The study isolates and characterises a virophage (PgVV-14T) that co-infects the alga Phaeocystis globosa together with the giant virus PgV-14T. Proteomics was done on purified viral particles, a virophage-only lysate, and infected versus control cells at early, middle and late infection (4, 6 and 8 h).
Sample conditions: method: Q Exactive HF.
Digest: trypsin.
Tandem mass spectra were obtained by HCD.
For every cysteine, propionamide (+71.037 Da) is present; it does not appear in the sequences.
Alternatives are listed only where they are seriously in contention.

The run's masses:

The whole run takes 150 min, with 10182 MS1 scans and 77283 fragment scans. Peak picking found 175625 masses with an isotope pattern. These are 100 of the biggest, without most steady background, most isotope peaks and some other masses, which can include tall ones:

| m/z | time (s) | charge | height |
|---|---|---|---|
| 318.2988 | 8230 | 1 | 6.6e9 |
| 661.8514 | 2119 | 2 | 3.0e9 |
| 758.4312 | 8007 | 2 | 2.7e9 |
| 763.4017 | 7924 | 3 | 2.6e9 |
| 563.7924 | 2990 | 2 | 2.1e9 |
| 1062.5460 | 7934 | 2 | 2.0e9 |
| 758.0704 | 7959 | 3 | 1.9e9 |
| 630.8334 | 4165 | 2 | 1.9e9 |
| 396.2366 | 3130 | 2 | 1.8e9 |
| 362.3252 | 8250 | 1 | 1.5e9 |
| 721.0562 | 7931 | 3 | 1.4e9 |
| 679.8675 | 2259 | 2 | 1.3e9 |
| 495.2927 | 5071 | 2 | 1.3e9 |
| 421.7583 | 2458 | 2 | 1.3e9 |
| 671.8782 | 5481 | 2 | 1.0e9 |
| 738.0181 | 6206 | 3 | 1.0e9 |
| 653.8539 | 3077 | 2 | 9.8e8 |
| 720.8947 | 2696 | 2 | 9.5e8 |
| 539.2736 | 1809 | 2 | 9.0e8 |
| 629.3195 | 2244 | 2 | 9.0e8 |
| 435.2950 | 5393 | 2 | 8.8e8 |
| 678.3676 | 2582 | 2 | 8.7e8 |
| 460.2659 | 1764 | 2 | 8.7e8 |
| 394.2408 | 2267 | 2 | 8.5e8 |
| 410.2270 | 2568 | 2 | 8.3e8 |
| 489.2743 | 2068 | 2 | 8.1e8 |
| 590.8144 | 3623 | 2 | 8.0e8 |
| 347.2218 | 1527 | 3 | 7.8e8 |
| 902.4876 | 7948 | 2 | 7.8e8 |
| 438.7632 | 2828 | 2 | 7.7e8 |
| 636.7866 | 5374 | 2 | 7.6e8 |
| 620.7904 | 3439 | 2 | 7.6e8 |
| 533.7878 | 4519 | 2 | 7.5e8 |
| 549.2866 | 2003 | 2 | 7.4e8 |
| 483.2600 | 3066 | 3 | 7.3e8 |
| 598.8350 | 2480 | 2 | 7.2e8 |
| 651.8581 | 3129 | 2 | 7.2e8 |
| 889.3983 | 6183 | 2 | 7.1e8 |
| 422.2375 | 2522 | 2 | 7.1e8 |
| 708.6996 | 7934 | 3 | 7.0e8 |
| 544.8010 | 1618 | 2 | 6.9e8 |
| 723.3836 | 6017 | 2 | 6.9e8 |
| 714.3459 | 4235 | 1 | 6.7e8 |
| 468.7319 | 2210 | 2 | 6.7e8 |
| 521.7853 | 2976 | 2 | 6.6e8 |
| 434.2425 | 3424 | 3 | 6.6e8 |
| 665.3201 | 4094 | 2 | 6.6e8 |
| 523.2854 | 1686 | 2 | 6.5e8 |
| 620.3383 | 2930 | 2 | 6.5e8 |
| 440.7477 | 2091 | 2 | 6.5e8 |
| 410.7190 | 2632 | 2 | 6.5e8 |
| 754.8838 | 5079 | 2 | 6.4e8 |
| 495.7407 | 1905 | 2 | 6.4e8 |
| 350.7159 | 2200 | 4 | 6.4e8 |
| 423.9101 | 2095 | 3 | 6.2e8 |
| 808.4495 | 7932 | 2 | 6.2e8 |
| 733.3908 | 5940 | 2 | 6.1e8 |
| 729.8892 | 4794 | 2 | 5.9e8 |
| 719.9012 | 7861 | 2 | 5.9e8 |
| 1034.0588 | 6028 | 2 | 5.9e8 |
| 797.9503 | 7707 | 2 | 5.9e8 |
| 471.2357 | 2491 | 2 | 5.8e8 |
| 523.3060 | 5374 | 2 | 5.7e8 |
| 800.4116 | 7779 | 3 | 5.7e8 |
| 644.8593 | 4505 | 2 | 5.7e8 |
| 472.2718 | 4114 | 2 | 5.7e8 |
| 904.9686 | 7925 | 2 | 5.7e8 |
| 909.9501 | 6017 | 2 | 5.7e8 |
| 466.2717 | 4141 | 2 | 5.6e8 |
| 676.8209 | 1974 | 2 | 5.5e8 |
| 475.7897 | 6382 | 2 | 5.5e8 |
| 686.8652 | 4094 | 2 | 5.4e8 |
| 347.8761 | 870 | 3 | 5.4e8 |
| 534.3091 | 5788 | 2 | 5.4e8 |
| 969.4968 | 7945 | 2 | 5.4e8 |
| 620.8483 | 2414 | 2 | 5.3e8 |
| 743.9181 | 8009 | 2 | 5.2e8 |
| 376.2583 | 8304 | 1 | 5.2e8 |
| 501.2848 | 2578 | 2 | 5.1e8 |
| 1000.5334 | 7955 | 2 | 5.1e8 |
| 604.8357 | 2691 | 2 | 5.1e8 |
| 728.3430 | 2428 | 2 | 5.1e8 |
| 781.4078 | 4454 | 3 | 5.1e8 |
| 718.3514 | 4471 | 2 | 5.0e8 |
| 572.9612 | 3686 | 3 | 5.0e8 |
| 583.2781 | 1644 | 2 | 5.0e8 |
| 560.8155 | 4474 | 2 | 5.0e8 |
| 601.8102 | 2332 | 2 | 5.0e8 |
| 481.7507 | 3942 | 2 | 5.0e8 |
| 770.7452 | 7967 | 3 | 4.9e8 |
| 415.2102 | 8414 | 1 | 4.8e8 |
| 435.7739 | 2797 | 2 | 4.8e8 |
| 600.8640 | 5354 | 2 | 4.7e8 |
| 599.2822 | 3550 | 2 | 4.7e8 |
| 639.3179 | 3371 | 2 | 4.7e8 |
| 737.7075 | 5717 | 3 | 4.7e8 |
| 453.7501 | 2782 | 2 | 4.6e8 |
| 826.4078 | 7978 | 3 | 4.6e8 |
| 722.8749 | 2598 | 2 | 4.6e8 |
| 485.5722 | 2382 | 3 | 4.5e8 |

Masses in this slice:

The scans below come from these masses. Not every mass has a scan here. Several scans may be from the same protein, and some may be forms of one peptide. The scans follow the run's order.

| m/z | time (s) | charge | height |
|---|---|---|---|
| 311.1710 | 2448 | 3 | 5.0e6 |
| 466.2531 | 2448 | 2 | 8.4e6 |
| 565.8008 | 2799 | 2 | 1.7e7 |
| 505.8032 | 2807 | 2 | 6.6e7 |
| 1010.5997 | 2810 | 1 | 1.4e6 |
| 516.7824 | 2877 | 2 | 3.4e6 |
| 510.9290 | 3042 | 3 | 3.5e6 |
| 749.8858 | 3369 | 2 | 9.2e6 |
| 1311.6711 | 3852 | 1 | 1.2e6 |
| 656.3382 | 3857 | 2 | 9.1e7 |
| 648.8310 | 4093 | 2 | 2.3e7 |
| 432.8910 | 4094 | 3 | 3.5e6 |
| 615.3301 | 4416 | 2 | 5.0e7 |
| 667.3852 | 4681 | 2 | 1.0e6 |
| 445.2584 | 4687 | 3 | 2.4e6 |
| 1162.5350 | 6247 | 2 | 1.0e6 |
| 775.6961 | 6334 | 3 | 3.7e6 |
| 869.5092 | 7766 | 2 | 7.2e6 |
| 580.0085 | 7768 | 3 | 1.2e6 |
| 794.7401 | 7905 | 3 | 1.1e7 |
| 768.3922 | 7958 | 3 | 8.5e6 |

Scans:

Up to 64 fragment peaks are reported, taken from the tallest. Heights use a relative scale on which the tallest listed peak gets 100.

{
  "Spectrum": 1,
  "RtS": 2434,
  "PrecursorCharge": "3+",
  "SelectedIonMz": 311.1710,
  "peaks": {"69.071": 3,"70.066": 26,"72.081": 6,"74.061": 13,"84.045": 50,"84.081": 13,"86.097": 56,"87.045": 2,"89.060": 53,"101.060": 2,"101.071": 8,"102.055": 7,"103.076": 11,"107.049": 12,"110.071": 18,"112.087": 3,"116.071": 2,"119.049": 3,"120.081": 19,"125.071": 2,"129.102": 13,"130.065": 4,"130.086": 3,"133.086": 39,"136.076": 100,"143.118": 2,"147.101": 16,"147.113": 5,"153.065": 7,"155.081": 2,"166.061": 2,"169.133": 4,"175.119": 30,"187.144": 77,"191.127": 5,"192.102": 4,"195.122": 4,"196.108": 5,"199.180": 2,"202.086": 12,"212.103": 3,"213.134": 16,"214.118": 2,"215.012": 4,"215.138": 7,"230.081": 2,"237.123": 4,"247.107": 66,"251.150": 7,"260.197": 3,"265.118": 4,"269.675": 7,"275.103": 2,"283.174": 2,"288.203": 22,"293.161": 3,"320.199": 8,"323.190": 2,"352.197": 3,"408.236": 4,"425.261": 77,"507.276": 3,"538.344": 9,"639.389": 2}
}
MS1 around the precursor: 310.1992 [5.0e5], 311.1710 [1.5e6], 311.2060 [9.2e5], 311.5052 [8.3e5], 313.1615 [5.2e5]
Marked peaks: 175.12 y1, 288.20 y2, 425.26 y3, 213.13 y3++, 538.34 y4, 269.68 y4++, 639.39 y5, 320.20 y5++, 408.24 y3-NH3, 275.10 b2-H2O, 102.06 a1, 265.12 a2, 352.20 internal TIH, 74.06 imm T, 84.05 imm E-H2O, 86.10 imm L/I, 110.07 imm H, 112.09 imm R-NH3, 136.08 imm Y
Assignment: EYTIHLR 0.99
Protein: 60S ribosomal protein L31 (PANT1444_LOCUS14527, A0A7S0EXH9, Phaeocystis antarctica)

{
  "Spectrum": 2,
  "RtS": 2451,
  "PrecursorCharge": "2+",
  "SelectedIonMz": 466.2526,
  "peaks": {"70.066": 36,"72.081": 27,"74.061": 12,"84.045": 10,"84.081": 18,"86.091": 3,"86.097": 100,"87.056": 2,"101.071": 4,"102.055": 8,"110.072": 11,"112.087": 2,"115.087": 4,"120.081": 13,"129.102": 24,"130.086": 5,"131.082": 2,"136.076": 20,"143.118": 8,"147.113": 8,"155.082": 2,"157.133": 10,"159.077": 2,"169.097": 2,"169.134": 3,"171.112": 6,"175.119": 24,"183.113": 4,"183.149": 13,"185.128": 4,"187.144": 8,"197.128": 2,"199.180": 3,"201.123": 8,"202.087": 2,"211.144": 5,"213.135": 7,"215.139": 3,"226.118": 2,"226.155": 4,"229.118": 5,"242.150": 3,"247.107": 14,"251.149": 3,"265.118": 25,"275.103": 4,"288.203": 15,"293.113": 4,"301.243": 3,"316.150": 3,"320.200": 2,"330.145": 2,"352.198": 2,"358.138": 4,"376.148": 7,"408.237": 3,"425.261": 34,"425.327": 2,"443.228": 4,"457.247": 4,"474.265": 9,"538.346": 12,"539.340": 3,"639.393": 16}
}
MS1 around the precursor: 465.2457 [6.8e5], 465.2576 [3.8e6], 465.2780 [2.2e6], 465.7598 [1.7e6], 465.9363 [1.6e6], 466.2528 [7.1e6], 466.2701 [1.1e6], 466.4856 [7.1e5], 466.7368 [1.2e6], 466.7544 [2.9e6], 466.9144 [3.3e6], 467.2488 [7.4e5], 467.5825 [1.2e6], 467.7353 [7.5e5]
Same neutral mass as scan 1, at another charge and at about the same time. Shared peaks include that scan's y1, y2, y3, y4, y5 and y5++.
Marked peaks: 175.12 y1, 288.20 y2, 425.26 y3, 538.35 y4, 639.39 y5, 320.20 y5++, 293.11 b2, 408.24 y3-NH3, 275.10 b2-H2O, 376.15 b3-H2O, 102.06 a1, 265.12 a2, 457.25 p-H2O++, 187.14 internal TI-CO, 197.13 internal TI-H2O, 215.14 internal TI, 251.15 internal IH, 352.20 internal TIH, 74.06 imm T, 84.05 imm E-H2O, 86.10 imm L/I, 110.07 imm H, 112.09 imm R-NH3, 136.08 imm Y
Assignment: EYTIHLR 0.98
Protein: 60S ribosomal protein L31 (PANT1444_LOCUS14527, A0A7S0EXH9, Phaeocystis antarctica)

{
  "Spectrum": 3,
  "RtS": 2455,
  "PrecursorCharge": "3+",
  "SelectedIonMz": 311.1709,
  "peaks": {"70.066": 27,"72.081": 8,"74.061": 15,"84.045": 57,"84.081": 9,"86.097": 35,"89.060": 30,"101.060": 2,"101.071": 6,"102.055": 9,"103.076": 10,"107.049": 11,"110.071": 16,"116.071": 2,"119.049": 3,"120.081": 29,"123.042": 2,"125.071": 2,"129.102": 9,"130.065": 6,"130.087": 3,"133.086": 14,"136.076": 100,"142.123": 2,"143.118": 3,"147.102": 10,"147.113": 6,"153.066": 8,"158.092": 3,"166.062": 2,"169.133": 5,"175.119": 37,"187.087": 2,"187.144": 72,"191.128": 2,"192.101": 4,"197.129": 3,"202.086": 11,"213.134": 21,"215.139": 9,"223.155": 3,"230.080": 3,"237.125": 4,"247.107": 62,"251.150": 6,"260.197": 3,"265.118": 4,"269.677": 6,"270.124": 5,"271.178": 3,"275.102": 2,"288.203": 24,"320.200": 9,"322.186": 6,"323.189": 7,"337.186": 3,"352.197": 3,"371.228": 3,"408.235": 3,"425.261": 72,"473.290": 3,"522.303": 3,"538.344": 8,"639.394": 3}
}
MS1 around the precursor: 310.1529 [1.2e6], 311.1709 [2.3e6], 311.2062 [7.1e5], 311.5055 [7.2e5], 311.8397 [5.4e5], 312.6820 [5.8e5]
Same neutral mass as scan 2, at another charge and at about the same time. Recurring here: scan 2's y1, y2, y3, y4, y5 and y5++.
Marked peaks: 175.12 y1, 288.20 y2, 425.26 y3, 213.13 y3++, 538.34 y4, 269.68 y4++, 639.39 y5, 320.20 y5++, 158.09 y1-NH3, 271.18 y2-NH3, 408.24 y3-NH3, 275.10 b2-H2O, 102.06 a1, 265.12 a2, 187.14 internal TI-CO, 197.13 internal TI-H2O, 215.14 internal TI, 223.16 internal IH-CO, 251.15 internal IH, 352.20 internal TIH, 74.06 imm T, 84.05 imm E-H2O, 86.10 imm L/I, 110.07 imm H, 136.08 imm Y
Assignment: EYTIHLR 0.99
Protein: 60S ribosomal protein L31 (PANT1444_LOCUS14527, A0A7S0EXH9, Phaeocystis antarctica)

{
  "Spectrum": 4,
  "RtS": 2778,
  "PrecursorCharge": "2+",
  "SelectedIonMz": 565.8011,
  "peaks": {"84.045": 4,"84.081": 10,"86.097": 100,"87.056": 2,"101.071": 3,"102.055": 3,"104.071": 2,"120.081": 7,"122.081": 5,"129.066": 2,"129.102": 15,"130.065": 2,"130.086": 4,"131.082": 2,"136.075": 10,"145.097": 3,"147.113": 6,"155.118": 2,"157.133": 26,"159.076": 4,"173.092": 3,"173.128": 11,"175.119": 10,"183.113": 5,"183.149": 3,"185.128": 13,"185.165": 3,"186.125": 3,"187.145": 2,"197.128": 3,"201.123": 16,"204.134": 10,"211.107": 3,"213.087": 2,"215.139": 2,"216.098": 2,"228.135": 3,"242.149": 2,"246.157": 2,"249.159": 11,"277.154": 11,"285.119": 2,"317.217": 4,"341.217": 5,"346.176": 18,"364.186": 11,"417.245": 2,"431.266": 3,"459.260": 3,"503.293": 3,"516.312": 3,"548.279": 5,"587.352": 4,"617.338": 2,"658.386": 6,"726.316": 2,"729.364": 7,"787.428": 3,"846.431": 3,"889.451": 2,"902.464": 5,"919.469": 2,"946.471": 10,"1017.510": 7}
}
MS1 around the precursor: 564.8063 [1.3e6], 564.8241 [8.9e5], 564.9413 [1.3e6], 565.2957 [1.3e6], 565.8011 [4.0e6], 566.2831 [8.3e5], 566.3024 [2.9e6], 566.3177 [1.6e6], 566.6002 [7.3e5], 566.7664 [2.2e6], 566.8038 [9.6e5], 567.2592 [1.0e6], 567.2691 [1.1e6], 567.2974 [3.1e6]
Marked peaks: 147.11 y1, 204.13 y2, 317.22 y3, 503.29 y4, 617.34 y5, 889.45 y8, 946.47 y9, 1017.51 y10, 185.13 b2, 242.15 b3, 129.10 y1-H2O, 130.09 y1-NH3, 186.13 y2-H2O, 157.13 a2, 101.07 internal AG-CO, 129.07 internal AG, 216.10 internal NT, 84.08 imm K-NH3, 86.10 imm L/I, 87.06 imm N
Assignment: IAGGNTNWIGK 0.99
Protein: 15-cis-phytoene desaturase, chloroplastic/chromoplastic (PANT1444_LOCUS20777, A0A7S0NFU5, Phaeocystis antarctica)

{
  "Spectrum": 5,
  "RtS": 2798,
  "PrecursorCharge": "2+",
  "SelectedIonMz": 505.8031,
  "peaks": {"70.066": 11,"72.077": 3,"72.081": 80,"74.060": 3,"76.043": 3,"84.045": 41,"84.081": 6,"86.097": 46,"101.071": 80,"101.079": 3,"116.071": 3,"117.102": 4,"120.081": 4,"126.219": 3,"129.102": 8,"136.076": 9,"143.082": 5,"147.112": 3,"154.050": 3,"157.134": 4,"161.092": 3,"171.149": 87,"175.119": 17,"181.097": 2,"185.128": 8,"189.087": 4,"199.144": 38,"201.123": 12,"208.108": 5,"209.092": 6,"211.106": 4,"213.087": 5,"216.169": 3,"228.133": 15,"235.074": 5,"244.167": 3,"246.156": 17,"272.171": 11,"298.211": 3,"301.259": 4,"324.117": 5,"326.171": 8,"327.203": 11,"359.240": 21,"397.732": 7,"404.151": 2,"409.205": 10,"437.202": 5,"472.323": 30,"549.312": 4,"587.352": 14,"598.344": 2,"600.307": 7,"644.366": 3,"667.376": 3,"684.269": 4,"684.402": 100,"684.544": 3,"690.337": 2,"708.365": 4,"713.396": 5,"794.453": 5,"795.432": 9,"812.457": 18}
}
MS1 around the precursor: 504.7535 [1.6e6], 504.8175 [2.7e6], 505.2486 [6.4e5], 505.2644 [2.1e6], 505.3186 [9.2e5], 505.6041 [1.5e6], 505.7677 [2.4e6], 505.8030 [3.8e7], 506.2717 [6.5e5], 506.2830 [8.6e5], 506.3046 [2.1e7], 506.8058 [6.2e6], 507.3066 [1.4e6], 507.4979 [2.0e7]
Marked peaks: 175.12 y1, 246.16 y2, 359.24 y3, 472.32 y4, 587.35 y5, 684.40 y6, 812.46 y7, 199.14 b2, 327.20 b3, 667.38 y6-NH3, 794.45 y7-H2O, 795.43 y7-NH3, 397.73 y7-H2O++, 171.15 a2, 157.13 internal IA-CO, 185.13 internal IA, 213.09 internal PD, 228.13 internal VQ, 298.21 internal IIA, 326.17 internal PDI, 70.07 imm P, 72.08 imm V, 84.05 imm Q-NH3, 86.10 imm L/I, 101.07 imm Q
Assignment: VVQPDIIAR 0.99
Protein: 15-cis-phytoene desaturase, chloroplastic/chromoplastic (PANT1444_LOCUS20777, A0A7S0NFU5, Phaeocystis antarctica)

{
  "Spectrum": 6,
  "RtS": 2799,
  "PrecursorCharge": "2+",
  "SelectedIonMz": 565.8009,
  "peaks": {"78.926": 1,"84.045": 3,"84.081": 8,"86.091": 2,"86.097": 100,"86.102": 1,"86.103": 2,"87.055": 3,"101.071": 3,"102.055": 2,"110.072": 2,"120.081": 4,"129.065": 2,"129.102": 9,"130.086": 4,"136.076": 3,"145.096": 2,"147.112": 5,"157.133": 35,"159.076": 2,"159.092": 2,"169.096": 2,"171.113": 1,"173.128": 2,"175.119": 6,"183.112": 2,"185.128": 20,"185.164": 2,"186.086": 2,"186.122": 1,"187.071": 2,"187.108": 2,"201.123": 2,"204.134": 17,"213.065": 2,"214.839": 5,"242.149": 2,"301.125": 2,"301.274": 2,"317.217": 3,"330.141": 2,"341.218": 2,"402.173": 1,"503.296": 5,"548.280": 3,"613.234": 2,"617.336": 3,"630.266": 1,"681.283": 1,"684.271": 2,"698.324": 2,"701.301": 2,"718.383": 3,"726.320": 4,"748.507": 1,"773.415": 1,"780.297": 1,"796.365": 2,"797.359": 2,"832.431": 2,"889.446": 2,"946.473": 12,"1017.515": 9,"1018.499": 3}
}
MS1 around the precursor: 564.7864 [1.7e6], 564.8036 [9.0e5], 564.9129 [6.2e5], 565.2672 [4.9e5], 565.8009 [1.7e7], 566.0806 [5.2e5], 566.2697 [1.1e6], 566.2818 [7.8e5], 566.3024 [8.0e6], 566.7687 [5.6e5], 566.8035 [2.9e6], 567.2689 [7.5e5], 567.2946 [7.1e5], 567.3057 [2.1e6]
The same precursor as scan 4 and at about the same time. The peaks in common include scan 4's y1, y2, y3, y4, y5, y8, y9 and y10.
Marked peaks: 147.11 y1, 204.13 y2, 317.22 y3, 503.30 y4, 617.34 y5, 718.38 y6, 832.43 y7, 889.45 y8, 946.47 y9, 1017.52 y10, 185.13 b2, 242.15 b3, 129.10 y1-H2O, 130.09 y1-NH3, 186.12 y2-H2O, 187.11 y2-NH3, 796.37 b8-H2O, 797.36 b8-NH3, 157.13 a2, 101.07 internal AG-CO, 129.07 internal AG, 171.11 internal IG, 186.09 internal AGG, 330.14 internal NTN, 402.17 internal TNW, 84.08 imm K-NH3, 86.10 imm L/I, 87.06 imm N, 159.09 imm W
Assignment: IAGGNTNWIGK 0.99
Protein: 15-cis-phytoene desaturase, chloroplastic/chromoplastic (PANT1444_LOCUS20777, A0A7S0NFU5, Phaeocystis antarctica)

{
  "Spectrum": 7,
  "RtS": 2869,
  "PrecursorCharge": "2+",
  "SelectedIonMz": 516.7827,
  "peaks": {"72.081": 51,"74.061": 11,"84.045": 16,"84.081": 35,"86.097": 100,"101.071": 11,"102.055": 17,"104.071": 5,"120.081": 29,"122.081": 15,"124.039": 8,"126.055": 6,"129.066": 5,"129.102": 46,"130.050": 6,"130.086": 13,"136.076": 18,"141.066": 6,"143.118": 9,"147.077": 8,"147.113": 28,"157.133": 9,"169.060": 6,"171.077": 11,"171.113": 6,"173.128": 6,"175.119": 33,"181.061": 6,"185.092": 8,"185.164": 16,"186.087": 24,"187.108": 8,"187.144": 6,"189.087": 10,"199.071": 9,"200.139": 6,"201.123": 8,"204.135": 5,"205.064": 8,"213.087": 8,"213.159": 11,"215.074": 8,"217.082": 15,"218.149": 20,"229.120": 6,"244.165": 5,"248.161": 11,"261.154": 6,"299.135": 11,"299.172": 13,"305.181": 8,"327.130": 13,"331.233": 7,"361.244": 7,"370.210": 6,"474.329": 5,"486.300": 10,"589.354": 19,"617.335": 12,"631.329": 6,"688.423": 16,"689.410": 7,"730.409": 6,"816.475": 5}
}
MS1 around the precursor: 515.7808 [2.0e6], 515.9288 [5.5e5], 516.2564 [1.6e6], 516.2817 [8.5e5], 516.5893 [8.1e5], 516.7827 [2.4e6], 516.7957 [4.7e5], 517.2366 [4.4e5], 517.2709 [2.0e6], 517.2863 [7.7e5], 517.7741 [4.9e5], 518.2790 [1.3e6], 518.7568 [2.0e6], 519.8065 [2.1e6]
Marked peaks: 147.11 y1, 248.16 y2, 361.24 y3, 474.33 y4, 589.35 y5, 688.42 y6, 816.48 y8, 217.08 b2, 129.10 y1-H2O, 130.09 y1-NH3, 199.07 b2-H2O, 327.13 b4-H2O, 102.06 a1, 189.09 a2, 72.08 imm V, 74.06 imm T, 84.05 imm E-H2O, 84.08 imm K-NH3, 86.10 imm L/I
Assignment: ESGAVDILTK 0.99
Protein: Signal peptidase complex catalytic subunit SEC11 (PANT1444_LOCUS17481, A0A7S0NAX0, Phaeocystis antarctica)

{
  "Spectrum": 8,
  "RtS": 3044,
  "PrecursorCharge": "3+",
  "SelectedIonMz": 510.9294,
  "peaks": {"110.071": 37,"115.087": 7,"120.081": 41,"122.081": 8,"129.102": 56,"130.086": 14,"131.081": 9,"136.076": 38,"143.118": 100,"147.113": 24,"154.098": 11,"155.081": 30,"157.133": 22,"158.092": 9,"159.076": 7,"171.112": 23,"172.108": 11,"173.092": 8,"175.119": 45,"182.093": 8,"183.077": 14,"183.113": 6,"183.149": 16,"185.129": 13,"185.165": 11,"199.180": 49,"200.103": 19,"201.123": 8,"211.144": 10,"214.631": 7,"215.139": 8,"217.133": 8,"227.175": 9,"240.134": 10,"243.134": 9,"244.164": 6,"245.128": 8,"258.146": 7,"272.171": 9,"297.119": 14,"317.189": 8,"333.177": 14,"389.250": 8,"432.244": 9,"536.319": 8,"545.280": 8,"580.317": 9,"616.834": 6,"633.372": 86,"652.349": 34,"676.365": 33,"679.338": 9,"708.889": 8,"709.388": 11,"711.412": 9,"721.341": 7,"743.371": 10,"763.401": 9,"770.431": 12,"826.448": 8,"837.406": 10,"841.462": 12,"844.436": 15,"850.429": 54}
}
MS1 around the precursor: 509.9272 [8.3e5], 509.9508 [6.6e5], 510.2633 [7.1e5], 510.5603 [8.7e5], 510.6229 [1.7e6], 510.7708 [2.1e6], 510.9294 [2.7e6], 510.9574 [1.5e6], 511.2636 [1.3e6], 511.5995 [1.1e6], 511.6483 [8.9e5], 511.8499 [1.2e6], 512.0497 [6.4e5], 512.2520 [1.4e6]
Marked peaks: 175.12 y1, 389.25 y3, 536.32 y4, 633.37 y5, 317.19 y5++, 770.43 y6, 841.46 y7, 545.28 y9++, 200.10 b2, 158.09 y1-NH3, 182.09 b2-H2O, 183.08 b2-NH3, 172.11 a2, 110.07 imm H, 120.08 imm F
Assignment: QALETM(+15.99)AHPFITR 0.99
Protein: Protein kinase domain-containing protein (PANT1444_LOCUS2288, A0A7S0E308, Phaeocystis antarctica)

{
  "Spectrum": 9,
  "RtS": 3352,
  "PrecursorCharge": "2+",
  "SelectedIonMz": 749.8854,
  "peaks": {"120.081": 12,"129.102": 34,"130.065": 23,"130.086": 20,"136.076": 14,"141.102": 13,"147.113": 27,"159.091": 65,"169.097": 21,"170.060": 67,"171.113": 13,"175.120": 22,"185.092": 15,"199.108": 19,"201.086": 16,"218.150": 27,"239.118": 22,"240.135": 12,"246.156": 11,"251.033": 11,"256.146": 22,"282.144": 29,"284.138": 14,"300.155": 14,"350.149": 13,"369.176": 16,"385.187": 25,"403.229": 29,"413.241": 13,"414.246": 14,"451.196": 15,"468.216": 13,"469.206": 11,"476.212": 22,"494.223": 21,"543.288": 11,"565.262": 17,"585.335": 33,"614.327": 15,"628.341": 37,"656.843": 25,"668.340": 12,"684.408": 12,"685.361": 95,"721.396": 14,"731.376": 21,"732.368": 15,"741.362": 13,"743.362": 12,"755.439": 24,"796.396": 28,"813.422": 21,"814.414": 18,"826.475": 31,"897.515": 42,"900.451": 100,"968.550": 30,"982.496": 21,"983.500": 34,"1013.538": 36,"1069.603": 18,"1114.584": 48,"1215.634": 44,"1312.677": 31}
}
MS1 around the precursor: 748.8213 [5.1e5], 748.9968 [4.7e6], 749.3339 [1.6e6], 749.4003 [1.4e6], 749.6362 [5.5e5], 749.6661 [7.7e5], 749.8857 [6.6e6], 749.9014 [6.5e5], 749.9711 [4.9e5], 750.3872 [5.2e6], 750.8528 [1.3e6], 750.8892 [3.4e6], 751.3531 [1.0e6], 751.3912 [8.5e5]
Marked peaks: 147.11 y1, 218.15 y2, 403.23 y4, 628.34 y6, 685.36 y7, 813.42 y8, 900.45 y9, 1013.54 y10, 1114.58 y11, 1215.63 y12, 1312.68 y13, 656.84 y13++, 284.14 b2, 385.19 b3, 814.41 b7, 129.10 y1-H2O, 130.09 y1-NH3, 668.34 b6-H2O, 796.40 b7-H2O, 256.15 a2, 171.11 internal PT-CO, 199.11 internal PT, 282.14 internal PTT-H2O, 300.16 internal PTT, 413.24 internal PTTL, 159.09 imm W
Assignment: WPTTLSQGPQGQAK 0.99
Protein: 15-cis-phytoene desaturase, chloroplastic/chromoplastic (PANT1444_LOCUS20777, A0A7S0NFU5, Phaeocystis antarctica)

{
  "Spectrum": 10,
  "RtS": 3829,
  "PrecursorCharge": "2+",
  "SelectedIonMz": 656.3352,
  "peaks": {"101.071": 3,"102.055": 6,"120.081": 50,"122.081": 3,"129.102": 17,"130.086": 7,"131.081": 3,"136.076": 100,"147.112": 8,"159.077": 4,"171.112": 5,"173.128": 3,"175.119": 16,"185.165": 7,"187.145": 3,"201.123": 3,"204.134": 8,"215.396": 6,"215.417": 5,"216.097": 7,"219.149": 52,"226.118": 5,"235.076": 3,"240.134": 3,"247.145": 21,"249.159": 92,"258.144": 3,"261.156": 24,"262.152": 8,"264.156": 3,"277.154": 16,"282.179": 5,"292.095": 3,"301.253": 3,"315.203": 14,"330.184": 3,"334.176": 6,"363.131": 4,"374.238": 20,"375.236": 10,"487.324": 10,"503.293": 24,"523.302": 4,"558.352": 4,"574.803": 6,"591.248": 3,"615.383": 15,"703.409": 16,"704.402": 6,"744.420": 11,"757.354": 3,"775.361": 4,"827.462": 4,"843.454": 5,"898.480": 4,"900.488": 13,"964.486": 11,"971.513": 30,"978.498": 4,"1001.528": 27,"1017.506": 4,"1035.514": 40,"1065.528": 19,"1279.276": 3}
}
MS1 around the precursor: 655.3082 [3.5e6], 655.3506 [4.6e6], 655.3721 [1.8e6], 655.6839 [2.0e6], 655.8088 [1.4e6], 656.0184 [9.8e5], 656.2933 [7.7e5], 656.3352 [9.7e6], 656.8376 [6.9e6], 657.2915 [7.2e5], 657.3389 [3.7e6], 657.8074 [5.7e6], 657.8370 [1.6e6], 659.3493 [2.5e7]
Marked peaks: 147.11 y1, 204.13 y2, 261.16 y3, 374.24 y4, 487.32 y5, 615.38 y7, 744.42 y8, 978.50 y10, 1035.51 y11, 574.80 y12++, 277.15 b2, 334.18 b3, 129.10 y1-H2O, 130.09 y1-NH3, 827.46 y9-CH4SO, 971.51 y11-CH4SO, 1017.51 y11-H2O, 249.16 a2, 171.11 internal LG, 235.08 internal SM(+15.99), 240.13 internal LGS-H2O, 258.14 internal LGS, 292.10 internal GSM(+15.99), 102.06 imm E, 136.08 imm Y
Assignment: YLGSM(+15.99)EGAILGGK 0.99
Protein: 15-cis-phytoene desaturase, chloroplastic/chromoplastic (PANT1444_LOCUS20777, A0A7S0NFU5, Phaeocystis antarctica)

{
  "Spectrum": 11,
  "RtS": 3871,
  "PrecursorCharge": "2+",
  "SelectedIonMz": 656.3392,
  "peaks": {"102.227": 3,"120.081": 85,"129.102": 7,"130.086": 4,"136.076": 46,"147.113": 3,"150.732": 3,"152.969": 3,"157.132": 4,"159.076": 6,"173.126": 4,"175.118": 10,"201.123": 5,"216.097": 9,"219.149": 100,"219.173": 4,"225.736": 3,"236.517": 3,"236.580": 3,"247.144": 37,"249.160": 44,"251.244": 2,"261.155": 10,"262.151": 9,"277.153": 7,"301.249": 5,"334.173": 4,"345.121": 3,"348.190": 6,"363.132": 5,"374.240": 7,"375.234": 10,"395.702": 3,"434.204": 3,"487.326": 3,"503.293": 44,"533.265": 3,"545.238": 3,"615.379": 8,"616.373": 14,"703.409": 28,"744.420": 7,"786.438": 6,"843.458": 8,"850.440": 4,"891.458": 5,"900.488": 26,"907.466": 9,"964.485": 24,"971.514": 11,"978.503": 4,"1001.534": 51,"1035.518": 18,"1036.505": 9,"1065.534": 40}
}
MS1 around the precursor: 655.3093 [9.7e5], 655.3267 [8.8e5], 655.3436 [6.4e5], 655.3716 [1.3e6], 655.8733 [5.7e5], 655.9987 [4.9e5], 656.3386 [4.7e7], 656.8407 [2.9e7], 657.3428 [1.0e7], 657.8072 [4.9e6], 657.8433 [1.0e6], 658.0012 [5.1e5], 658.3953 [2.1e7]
The same precursor as scan 10. The peaks in common include that scan's y1, y3, y4, y5, y7, y8, y10 and y11.
Marked peaks: 147.11 y1, 261.16 y3, 374.24 y4, 487.33 y5, 615.38 y7, 744.42 y8, 891.46 y9, 978.50 y10, 1035.52 y11, 277.15 b2, 334.17 b3, 129.10 y1-H2O, 130.09 y1-NH3, 971.51 y11-CH4SO, 249.16 a2, 136.08 imm Y
Assignment: YLGSM(+15.99)EGAILGGK 0.90
Protein: 15-cis-phytoene desaturase, chloroplastic/chromoplastic (PANT1444_LOCUS20777, A0A7S0NFU5, Phaeocystis antarctica)

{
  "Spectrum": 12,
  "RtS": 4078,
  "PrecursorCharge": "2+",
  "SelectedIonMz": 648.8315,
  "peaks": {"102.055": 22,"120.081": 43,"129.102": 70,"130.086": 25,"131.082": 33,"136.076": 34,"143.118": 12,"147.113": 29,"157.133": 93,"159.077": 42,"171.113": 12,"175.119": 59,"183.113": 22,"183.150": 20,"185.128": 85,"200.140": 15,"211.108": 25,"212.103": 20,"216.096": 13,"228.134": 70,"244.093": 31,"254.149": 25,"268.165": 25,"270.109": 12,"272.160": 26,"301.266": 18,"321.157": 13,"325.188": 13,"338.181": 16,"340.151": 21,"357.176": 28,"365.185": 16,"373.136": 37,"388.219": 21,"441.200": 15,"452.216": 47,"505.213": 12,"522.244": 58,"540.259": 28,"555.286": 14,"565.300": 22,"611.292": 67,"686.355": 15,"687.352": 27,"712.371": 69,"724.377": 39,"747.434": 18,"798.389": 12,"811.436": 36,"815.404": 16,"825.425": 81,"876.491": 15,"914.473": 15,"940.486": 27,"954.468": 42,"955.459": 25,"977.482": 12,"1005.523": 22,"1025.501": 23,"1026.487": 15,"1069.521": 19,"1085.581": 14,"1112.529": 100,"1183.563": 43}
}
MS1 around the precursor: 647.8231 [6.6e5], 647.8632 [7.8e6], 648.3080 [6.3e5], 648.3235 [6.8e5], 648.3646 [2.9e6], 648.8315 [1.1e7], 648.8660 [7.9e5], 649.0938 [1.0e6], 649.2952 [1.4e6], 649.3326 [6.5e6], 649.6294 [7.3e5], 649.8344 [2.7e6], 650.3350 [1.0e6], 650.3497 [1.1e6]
Marked peaks: 147.11 y1, 365.19 y3, 452.22 y4, 565.30 y5, 712.37 y6, 811.44 y7, 940.49 y8, 1069.52 y9, 1183.56 y10, 228.13 b2, 357.18 b3, 129.10 y1-H2O, 130.09 y1-NH3, 388.22 y4-CH4SO, 747.43 y7-CH4SO, 1005.52 y9-CH4SO, 211.11 b2-NH3, 340.15 b3-NH3, 200.14 a2, 373.14 internal NEE, 102.06 imm E, 120.08 imm F
Assignment: INEEVFISM(+15.99)AK 0.99
Protein: 15-cis-phytoene desaturase, chloroplastic/chromoplastic (PANT1444_LOCUS20777, A0A7S0NFU5, Phaeocystis antarctica)

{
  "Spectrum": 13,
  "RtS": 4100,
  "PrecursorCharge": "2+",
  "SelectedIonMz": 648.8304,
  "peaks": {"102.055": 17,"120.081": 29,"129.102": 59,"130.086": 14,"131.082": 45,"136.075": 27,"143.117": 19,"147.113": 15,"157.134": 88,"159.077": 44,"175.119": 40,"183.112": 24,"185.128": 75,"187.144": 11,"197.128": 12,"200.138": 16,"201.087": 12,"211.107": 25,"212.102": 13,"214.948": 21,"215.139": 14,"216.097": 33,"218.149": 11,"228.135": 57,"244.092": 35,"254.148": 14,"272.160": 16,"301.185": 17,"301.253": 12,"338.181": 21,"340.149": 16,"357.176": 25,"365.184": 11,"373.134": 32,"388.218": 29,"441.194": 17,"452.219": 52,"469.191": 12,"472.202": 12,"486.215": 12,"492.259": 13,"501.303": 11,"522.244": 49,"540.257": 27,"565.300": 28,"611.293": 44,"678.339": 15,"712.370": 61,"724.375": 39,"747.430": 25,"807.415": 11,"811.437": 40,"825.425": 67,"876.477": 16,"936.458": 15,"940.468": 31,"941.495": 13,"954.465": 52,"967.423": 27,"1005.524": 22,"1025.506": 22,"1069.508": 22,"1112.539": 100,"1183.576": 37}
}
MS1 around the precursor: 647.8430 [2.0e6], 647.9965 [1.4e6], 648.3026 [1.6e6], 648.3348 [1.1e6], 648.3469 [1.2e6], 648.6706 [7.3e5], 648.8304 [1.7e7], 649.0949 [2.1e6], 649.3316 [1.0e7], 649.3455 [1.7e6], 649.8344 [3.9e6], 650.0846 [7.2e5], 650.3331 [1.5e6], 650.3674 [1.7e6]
Same precursor as scan 12 and at about the same time. Recurring here: that scan's y3, y4, y5, y6, y7, y8, y9 and y10.
Marked peaks: 147.11 y1, 218.15 y2, 365.18 y3, 452.22 y4, 565.30 y5, 712.37 y6, 811.44 y7, 940.47 y8, 1069.51 y9, 1183.58 y10, 228.14 b2, 357.18 b3, 486.22 b4, 129.10 y1-H2O, 130.09 y1-NH3, 301.19 y3-CH4SO, 388.22 y4-CH4SO, 501.30 y5-CH4SO, 876.48 y8-CH4SO, 1005.52 y9-CH4SO, 211.11 b2-NH3, 340.15 b3-NH3, 469.19 b4-NH3, 200.14 a2, 373.13 internal NEE, 472.20 internal NEEV, 102.06 imm E, 120.08 imm F
Assignment: INEEVFISM(+15.99)AK 0.99
Protein: 15-cis-phytoene desaturase, chloroplastic/chromoplastic (PANT1444_LOCUS20777, A0A7S0NFU5, Phaeocystis antarctica)

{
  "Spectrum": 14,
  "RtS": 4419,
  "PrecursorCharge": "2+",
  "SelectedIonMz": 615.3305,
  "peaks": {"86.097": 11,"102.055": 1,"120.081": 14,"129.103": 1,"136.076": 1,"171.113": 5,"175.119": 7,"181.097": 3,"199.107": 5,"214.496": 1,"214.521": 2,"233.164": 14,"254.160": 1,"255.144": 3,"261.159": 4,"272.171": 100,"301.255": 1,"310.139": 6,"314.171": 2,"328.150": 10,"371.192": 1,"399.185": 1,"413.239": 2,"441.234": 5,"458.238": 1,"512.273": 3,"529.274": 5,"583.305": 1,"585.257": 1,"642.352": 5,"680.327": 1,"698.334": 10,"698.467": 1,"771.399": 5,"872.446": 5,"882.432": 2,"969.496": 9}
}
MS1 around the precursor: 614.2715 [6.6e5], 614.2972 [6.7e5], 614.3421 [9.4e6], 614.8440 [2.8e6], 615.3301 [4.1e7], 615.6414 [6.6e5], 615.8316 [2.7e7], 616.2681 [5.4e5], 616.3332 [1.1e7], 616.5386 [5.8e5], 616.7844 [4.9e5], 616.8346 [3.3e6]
Marked peaks: 175.12 y1, 272.17 y2, 458.24 y4, 529.27 y5, 642.35 y6, 771.40 y7, 872.45 y8, 969.50 y9, 261.16 b2, 254.16 y2-H2O, 255.14 y2-NH3, 233.16 a2, 171.11 internal PT-CO, 181.10 internal PT-H2O, 199.11 internal PT, 310.14 internal PTE-H2O, 314.17 internal EIA, 328.15 internal PTE, 371.19 internal IAAD, 441.23 internal PTEI, 512.27 internal PTEIA, 583.31 internal PTEIAA, 86.10 imm L/I, 102.06 imm E, 120.08 imm F
Assignment: LFPTEIAADPR 0.99
Protein: 15-cis-phytoene desaturase, chloroplastic/chromoplastic (PANT1444_LOCUS20777, A0A7S0NFU5, Phaeocystis antarctica)

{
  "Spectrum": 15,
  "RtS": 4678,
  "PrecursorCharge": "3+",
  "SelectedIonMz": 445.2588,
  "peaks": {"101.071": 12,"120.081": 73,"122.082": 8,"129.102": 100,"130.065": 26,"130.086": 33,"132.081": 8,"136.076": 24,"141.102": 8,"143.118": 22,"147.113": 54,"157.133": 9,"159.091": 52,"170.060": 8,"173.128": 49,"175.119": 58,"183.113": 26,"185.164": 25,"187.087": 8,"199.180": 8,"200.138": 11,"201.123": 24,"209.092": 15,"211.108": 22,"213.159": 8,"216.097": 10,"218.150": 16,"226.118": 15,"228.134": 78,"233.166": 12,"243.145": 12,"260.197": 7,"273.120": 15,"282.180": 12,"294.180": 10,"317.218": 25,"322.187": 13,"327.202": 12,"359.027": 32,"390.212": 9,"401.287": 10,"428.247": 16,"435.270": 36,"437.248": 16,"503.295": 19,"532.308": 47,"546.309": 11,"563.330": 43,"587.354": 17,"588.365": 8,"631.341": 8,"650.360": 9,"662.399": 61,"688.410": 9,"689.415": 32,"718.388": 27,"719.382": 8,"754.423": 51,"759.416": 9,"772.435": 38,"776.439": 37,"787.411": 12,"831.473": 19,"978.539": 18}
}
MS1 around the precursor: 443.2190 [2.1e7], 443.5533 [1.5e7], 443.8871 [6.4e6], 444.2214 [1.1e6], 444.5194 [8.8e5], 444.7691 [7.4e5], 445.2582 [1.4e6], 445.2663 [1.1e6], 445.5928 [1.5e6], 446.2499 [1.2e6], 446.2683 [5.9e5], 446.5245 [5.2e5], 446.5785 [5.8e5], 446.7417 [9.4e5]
Marked peaks: 147.11 y1, 260.20 y2, 317.22 y3, 532.31 y5, 718.39 y6, 831.47 y7, 978.54 y8, 228.13 b2, 503.30 b4, 129.10 y1-H2O, 130.09 y1-NH3, 428.25 y4-NH3, 211.11 b2-NH3, 243.15 b4-H2O++, 200.14 a2, 273.12 internal SQG, 390.21 internal NKF, 101.07 imm Q, 120.08 imm F, 159.09 imm W
Assignment: LNKFLWSQGIK 0.99
Protein: 60S ribosomal protein L31 (PANT1444_LOCUS14527, A0A7S0EXH9, Phaeocystis antarctica)
Apparently also in the isolation window: LNVQIFR/2 at m/z 445.27, with 175.12 y1, 322.19 y2, 327.20 b3, 435.27 y3, 563.33 y4, 662.40 y5, 776.44 y6

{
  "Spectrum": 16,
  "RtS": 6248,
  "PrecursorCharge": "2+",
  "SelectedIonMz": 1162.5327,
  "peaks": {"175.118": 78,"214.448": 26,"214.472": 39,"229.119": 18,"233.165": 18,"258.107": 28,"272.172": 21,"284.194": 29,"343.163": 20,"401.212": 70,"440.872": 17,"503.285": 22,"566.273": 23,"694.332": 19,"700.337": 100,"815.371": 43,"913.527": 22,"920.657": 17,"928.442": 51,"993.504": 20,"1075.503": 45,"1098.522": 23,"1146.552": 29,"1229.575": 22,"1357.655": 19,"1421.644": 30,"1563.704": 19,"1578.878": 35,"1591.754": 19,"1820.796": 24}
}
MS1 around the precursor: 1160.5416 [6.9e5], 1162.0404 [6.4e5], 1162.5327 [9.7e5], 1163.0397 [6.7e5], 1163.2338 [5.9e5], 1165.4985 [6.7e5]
Marked peaks: 175.12 y1, 401.21 y3, 700.34 y6, 815.37 y7, 928.44 y8, 1075.50 y9, 1146.55 y10, 1421.64 y12, 1591.75 y14, 1820.80 y16, 233.17 a2, 229.12 internal LD
Assignment: FLNEDNGLQM(+15.99)AFLDGNQPER 0.99
Protein: 15-cis-phytoene desaturase, chloroplastic/chromoplastic (PANT1444_LOCUS20777, A0A7S0NFU5, Phaeocystis antarctica)

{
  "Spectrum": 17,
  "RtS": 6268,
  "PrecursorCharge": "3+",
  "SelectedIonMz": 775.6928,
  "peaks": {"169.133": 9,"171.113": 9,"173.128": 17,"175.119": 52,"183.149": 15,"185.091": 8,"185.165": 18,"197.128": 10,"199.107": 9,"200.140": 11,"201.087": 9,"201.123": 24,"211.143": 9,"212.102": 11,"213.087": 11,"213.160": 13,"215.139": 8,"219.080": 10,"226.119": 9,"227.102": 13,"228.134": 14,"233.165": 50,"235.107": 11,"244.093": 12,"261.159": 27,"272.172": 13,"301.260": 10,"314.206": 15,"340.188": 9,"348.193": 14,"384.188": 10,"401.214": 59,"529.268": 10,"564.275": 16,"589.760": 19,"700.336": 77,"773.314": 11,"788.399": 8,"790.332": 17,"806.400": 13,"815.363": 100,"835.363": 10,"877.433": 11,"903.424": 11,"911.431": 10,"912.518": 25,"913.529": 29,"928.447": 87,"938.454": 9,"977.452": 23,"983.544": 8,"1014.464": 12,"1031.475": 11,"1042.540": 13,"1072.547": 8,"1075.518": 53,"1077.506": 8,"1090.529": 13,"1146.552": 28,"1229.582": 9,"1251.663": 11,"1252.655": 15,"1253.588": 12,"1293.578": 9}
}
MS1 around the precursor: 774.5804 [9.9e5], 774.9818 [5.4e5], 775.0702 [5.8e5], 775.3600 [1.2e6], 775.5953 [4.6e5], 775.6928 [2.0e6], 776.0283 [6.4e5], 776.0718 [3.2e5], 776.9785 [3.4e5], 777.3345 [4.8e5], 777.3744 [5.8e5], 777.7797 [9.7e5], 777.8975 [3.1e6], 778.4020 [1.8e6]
Marked peaks: 175.12 y1, 401.21 y3, 529.27 y4, 700.34 y6, 815.36 y7, 928.45 y8, 1075.52 y9, 1146.55 y10, 1293.58 y11, 261.16 b2, 790.33 b7, 903.42 b8, 1031.48 b9, 384.19 y3-NH3, 1229.58 y11-CH4SO, 773.31 b7-NH3, 233.17 a2, 171.11 internal GL, 199.11 internal PE-CO, 200.14 internal LN-CO, 219.08 internal M(+15.99)A, 226.12 internal QP, 227.10 internal PE, 228.13 internal LN, 244.09 internal NE
Assignment: FLNEDNGLQM(+15.99)AFLDGNQPER as its M+1 isotope 0.99
Protein: 15-cis-phytoene desaturase, chloroplastic/chromoplastic (PANT1444_LOCUS20777, A0A7S0NFU5, Phaeocystis antarctica)

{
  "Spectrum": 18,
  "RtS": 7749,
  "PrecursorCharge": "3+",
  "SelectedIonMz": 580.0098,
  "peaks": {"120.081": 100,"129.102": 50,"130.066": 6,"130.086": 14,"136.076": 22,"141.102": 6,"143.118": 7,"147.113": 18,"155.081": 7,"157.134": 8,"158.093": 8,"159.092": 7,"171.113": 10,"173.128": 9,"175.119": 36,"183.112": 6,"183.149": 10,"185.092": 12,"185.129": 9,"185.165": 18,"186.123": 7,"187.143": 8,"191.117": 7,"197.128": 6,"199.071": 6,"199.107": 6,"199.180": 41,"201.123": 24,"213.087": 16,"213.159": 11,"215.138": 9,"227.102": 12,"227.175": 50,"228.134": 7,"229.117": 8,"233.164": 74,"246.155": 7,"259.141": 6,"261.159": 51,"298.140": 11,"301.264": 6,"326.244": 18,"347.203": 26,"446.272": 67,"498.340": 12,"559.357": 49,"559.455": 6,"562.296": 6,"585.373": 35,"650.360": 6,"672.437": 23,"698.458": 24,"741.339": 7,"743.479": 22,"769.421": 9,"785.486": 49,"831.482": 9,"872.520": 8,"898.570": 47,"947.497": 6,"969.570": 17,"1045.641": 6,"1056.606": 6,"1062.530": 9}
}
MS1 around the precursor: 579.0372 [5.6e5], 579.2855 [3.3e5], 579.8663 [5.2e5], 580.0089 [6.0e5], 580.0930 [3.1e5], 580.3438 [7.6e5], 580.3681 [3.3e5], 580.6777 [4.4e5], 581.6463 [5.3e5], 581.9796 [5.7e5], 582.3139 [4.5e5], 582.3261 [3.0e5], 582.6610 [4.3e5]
Marked peaks: 347.20 y3, 446.27 y4, 559.36 y5, 672.44 y6, 743.48 y7, 872.52 y8, 969.57 y9, 1056.61 y10, 227.18 b2, 326.24 b3, 259.14 y2-NH3, 199.18 a2, 228.13 internal LGG, 298.14 internal PEA
Assignment: LLVLGGESPEAIIVASR(+14.02) 0.25
Protein: Beta-ketoacyl synthase C-terminal domain-containing protein (PANT1444_LOCUS3992, A0A7S0E8P5, Phaeocystis antarctica), if the peptide is right

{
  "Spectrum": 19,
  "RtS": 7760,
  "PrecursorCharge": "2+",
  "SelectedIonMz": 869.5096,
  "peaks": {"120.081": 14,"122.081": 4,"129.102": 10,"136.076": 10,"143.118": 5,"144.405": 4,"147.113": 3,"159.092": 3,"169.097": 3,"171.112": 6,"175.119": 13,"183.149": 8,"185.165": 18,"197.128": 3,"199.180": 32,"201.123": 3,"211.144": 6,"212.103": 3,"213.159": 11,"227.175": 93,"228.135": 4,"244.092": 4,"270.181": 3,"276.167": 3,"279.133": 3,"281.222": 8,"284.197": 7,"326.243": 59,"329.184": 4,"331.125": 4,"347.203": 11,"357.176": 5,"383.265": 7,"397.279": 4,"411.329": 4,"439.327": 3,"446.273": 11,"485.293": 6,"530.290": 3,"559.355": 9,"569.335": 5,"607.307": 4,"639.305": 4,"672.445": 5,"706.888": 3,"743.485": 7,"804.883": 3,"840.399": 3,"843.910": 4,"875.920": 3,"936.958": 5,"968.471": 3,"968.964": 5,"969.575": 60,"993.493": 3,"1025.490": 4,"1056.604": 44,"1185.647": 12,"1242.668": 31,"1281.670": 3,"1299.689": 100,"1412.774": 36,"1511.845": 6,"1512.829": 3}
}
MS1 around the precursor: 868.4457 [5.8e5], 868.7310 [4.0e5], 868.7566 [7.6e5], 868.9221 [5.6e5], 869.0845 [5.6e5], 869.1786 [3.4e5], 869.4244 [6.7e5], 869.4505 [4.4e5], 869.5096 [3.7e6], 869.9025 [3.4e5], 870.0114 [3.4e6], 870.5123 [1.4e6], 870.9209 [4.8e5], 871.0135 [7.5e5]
Marked peaks: 276.17 y2, 347.20 y3, 446.27 y4, 559.36 y5, 672.45 y6, 969.58 y9, 485.29 y9++, 1056.60 y10, 1185.65 y11, 1242.67 y12, 1299.69 y13, 1412.77 y14, 706.89 y14++, 1511.85 y15, 227.18 b2, 326.24 b3, 439.33 b4, 1281.67 y13-H2O, 199.18 a2, 143.12 internal LG-CO, 171.11 internal LG, 185.17 internal LV-CO, 213.16 internal LV, 228.14 internal LGG, 244.09 internal GGE, 270.18 internal VLG, 284.20 internal IVA, 331.13 internal GGES, 357.18 internal LGGE, 383.27 internal LVLG, 397.28 internal AIIV
Assignment: LLVLGGESPEAIIVASR(+14.02) 0.45
Protein: Beta-ketoacyl synthase C-terminal domain-containing protein (PANT1444_LOCUS3992, A0A7S0E8P5, Phaeocystis antarctica), if the peptide is right

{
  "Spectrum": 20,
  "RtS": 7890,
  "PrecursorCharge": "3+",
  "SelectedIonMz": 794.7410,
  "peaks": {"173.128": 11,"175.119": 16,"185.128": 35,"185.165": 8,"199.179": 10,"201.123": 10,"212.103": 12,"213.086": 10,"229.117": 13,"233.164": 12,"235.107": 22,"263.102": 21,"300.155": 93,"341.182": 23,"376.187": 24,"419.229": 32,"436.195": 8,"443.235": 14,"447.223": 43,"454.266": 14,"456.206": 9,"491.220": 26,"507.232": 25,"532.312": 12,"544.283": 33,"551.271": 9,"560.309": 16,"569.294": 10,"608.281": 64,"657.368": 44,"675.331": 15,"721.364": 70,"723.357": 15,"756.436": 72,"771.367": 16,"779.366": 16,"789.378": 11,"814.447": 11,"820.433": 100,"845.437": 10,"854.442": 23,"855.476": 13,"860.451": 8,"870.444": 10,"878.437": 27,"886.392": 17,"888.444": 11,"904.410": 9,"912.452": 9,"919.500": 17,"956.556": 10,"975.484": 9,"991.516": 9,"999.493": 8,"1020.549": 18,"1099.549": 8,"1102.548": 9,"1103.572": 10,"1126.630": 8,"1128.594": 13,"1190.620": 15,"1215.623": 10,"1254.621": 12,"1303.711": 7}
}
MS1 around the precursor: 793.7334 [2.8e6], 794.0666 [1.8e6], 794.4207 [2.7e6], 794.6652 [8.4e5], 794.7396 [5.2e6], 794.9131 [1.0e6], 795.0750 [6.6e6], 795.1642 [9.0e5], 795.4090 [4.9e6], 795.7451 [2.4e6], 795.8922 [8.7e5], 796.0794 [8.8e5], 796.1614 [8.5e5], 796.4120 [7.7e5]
Marked peaks: 175.12 y1, 436.20 y3, 507.23 y4, 608.28 y5, 721.36 y6, 820.43 y7, 919.50 y8, 1020.55 y9, 1254.62 y11, 854.44 y15++, 1099.55 y19++, 185.13 b2, 300.16 b3, 447.22 b4, 560.31 b5, 675.33 b6, 1128.59 b10, 1215.62 b11, 443.24 y4-CH4SO, 544.28 y5-CH4SO, 657.37 y6-CH4SO, 756.44 y7-CH4SO, 956.56 y9-CH4SO, 1190.62 y11-CH4SO, 845.44 y15-H2O++, 723.36 b13-H2O++, 419.23 a4, 532.31 a5, 173.13 internal LS-CO, 201.12 internal LS, 213.09 internal DP, 229.12 internal LD, 235.11 internal DF-CO, 263.10 internal DF, 341.18 internal PDK, 376.19 internal LDF, 454.27 internal PDKL, 456.21 internal DPDK
Assignment: ALDFIDPDKLSM(+15.99)TVVLTAM(+15.99)NR 0.99
Protein: 15-cis-phytoene desaturase, chloroplastic/chromoplastic (PANT1444_LOCUS20777, A0A7S0NFU5, Phaeocystis antarctica)

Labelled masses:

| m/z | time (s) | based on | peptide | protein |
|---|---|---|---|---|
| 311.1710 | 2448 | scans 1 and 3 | EYTIHLR | 60S ribosomal protein L31 (A0A7S0EXH9) |
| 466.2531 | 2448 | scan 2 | EYTIHLR | 60S ribosomal protein L31 (A0A7S0EXH9) |
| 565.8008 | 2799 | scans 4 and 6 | IAGGNTNWIGK | 15-cis-phytoene desaturase, chloroplastic/chromoplastic (A0A7S0NFU5) |
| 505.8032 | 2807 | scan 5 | VVQPDIIAR | 15-cis-phytoene desaturase, chloroplastic/chromoplastic (A0A7S0NFU5) |
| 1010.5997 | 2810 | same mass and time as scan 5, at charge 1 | VVQPDIIAR | 15-cis-phytoene desaturase, chloroplastic/chromoplastic (A0A7S0NFU5) |
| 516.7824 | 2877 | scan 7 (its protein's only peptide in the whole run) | ESGAVDILTK | Signal peptidase complex catalytic subunit SEC11 (A0A7S0NAX0) (rests on one peptide) |
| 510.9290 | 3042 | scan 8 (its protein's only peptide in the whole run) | QALETM(+15.99)AHPFITR | Protein kinase domain-containing protein (A0A7S0E308) (rests on one peptide) |
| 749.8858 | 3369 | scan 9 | WPTTLSQGPQGQAK | 15-cis-phytoene desaturase, chloroplastic/chromoplastic (A0A7S0NFU5) |
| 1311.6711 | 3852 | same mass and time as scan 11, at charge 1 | YLGSM(+15.99)EGAILGGK | 15-cis-phytoene desaturase, chloroplastic/chromoplastic (A0A7S0NFU5) |
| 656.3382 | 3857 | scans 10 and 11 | YLGSM(+15.99)EGAILGGK | 15-cis-phytoene desaturase, chloroplastic/chromoplastic (A0A7S0NFU5) |
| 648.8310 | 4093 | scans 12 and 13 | INEEVFISM(+15.99)AK | 15-cis-phytoene desaturase, chloroplastic/chromoplastic (A0A7S0NFU5) |
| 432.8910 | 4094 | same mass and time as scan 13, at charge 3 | INEEVFISM(+15.99)AK | 15-cis-phytoene desaturase, chloroplastic/chromoplastic (A0A7S0NFU5) |
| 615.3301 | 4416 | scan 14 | LFPTEIAADPR | 15-cis-phytoene desaturase, chloroplastic/chromoplastic (A0A7S0NFU5) |
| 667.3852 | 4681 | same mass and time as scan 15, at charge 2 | LNKFLWSQGIK | 60S ribosomal protein L31 (A0A7S0EXH9) |
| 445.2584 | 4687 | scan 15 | LNKFLWSQGIK | 60S ribosomal protein L31 (A0A7S0EXH9) |
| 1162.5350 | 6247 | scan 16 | FLNEDNGLQM(+15.99)AFLDGNQPER | 15-cis-phytoene desaturase, chloroplastic/chromoplastic (A0A7S0NFU5) |
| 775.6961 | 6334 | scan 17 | FLNEDNGLQM(+15.99)AFLDGNQPER as its M+1 isotope | 15-cis-phytoene desaturase, chloroplastic/chromoplastic (A0A7S0NFU5) |
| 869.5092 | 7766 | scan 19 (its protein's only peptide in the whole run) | LLVLGGESPEAIIVASR(+14.02) (only a guess) | Beta-ketoacyl synthase C-terminal domain-containing protein (A0A7S0E8P5), if the peptide is right (rests on one peptide) |
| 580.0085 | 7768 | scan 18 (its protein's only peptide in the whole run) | LLVLGGESPEAIIVASR(+14.02) (only a guess) | Beta-ketoacyl synthase C-terminal domain-containing protein (A0A7S0E8P5), if the peptide is right (rests on one peptide) |
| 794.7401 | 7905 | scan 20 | ALDFIDPDKLSM(+15.99)TVVLTAM(+15.99)NR | 15-cis-phytoene desaturase, chloroplastic/chromoplastic (A0A7S0NFU5) |
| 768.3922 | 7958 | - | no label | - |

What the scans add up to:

- Scans 1, 2, 3 and 15: 2 peptides of 60S ribosomal protein L31 (PANT1444_LOCUS14527, A0A7S0EXH9, Phaeocystis antarctica). These scans cover residues 19-25 and 63-73 of its 121 residues.
- Scans 4, 5, 6, 9, 10, 11, 12, 13, 14, 16, 17 and 20: 8 peptides of 15-cis-phytoene desaturase, chloroplastic/chromoplastic (PANT1444_LOCUS20777, A0A7S0NFU5, Phaeocystis antarctica). These scans cover residues 107-158, 297-307, 323-347, 392-404 and 424-432 of its 492 residues.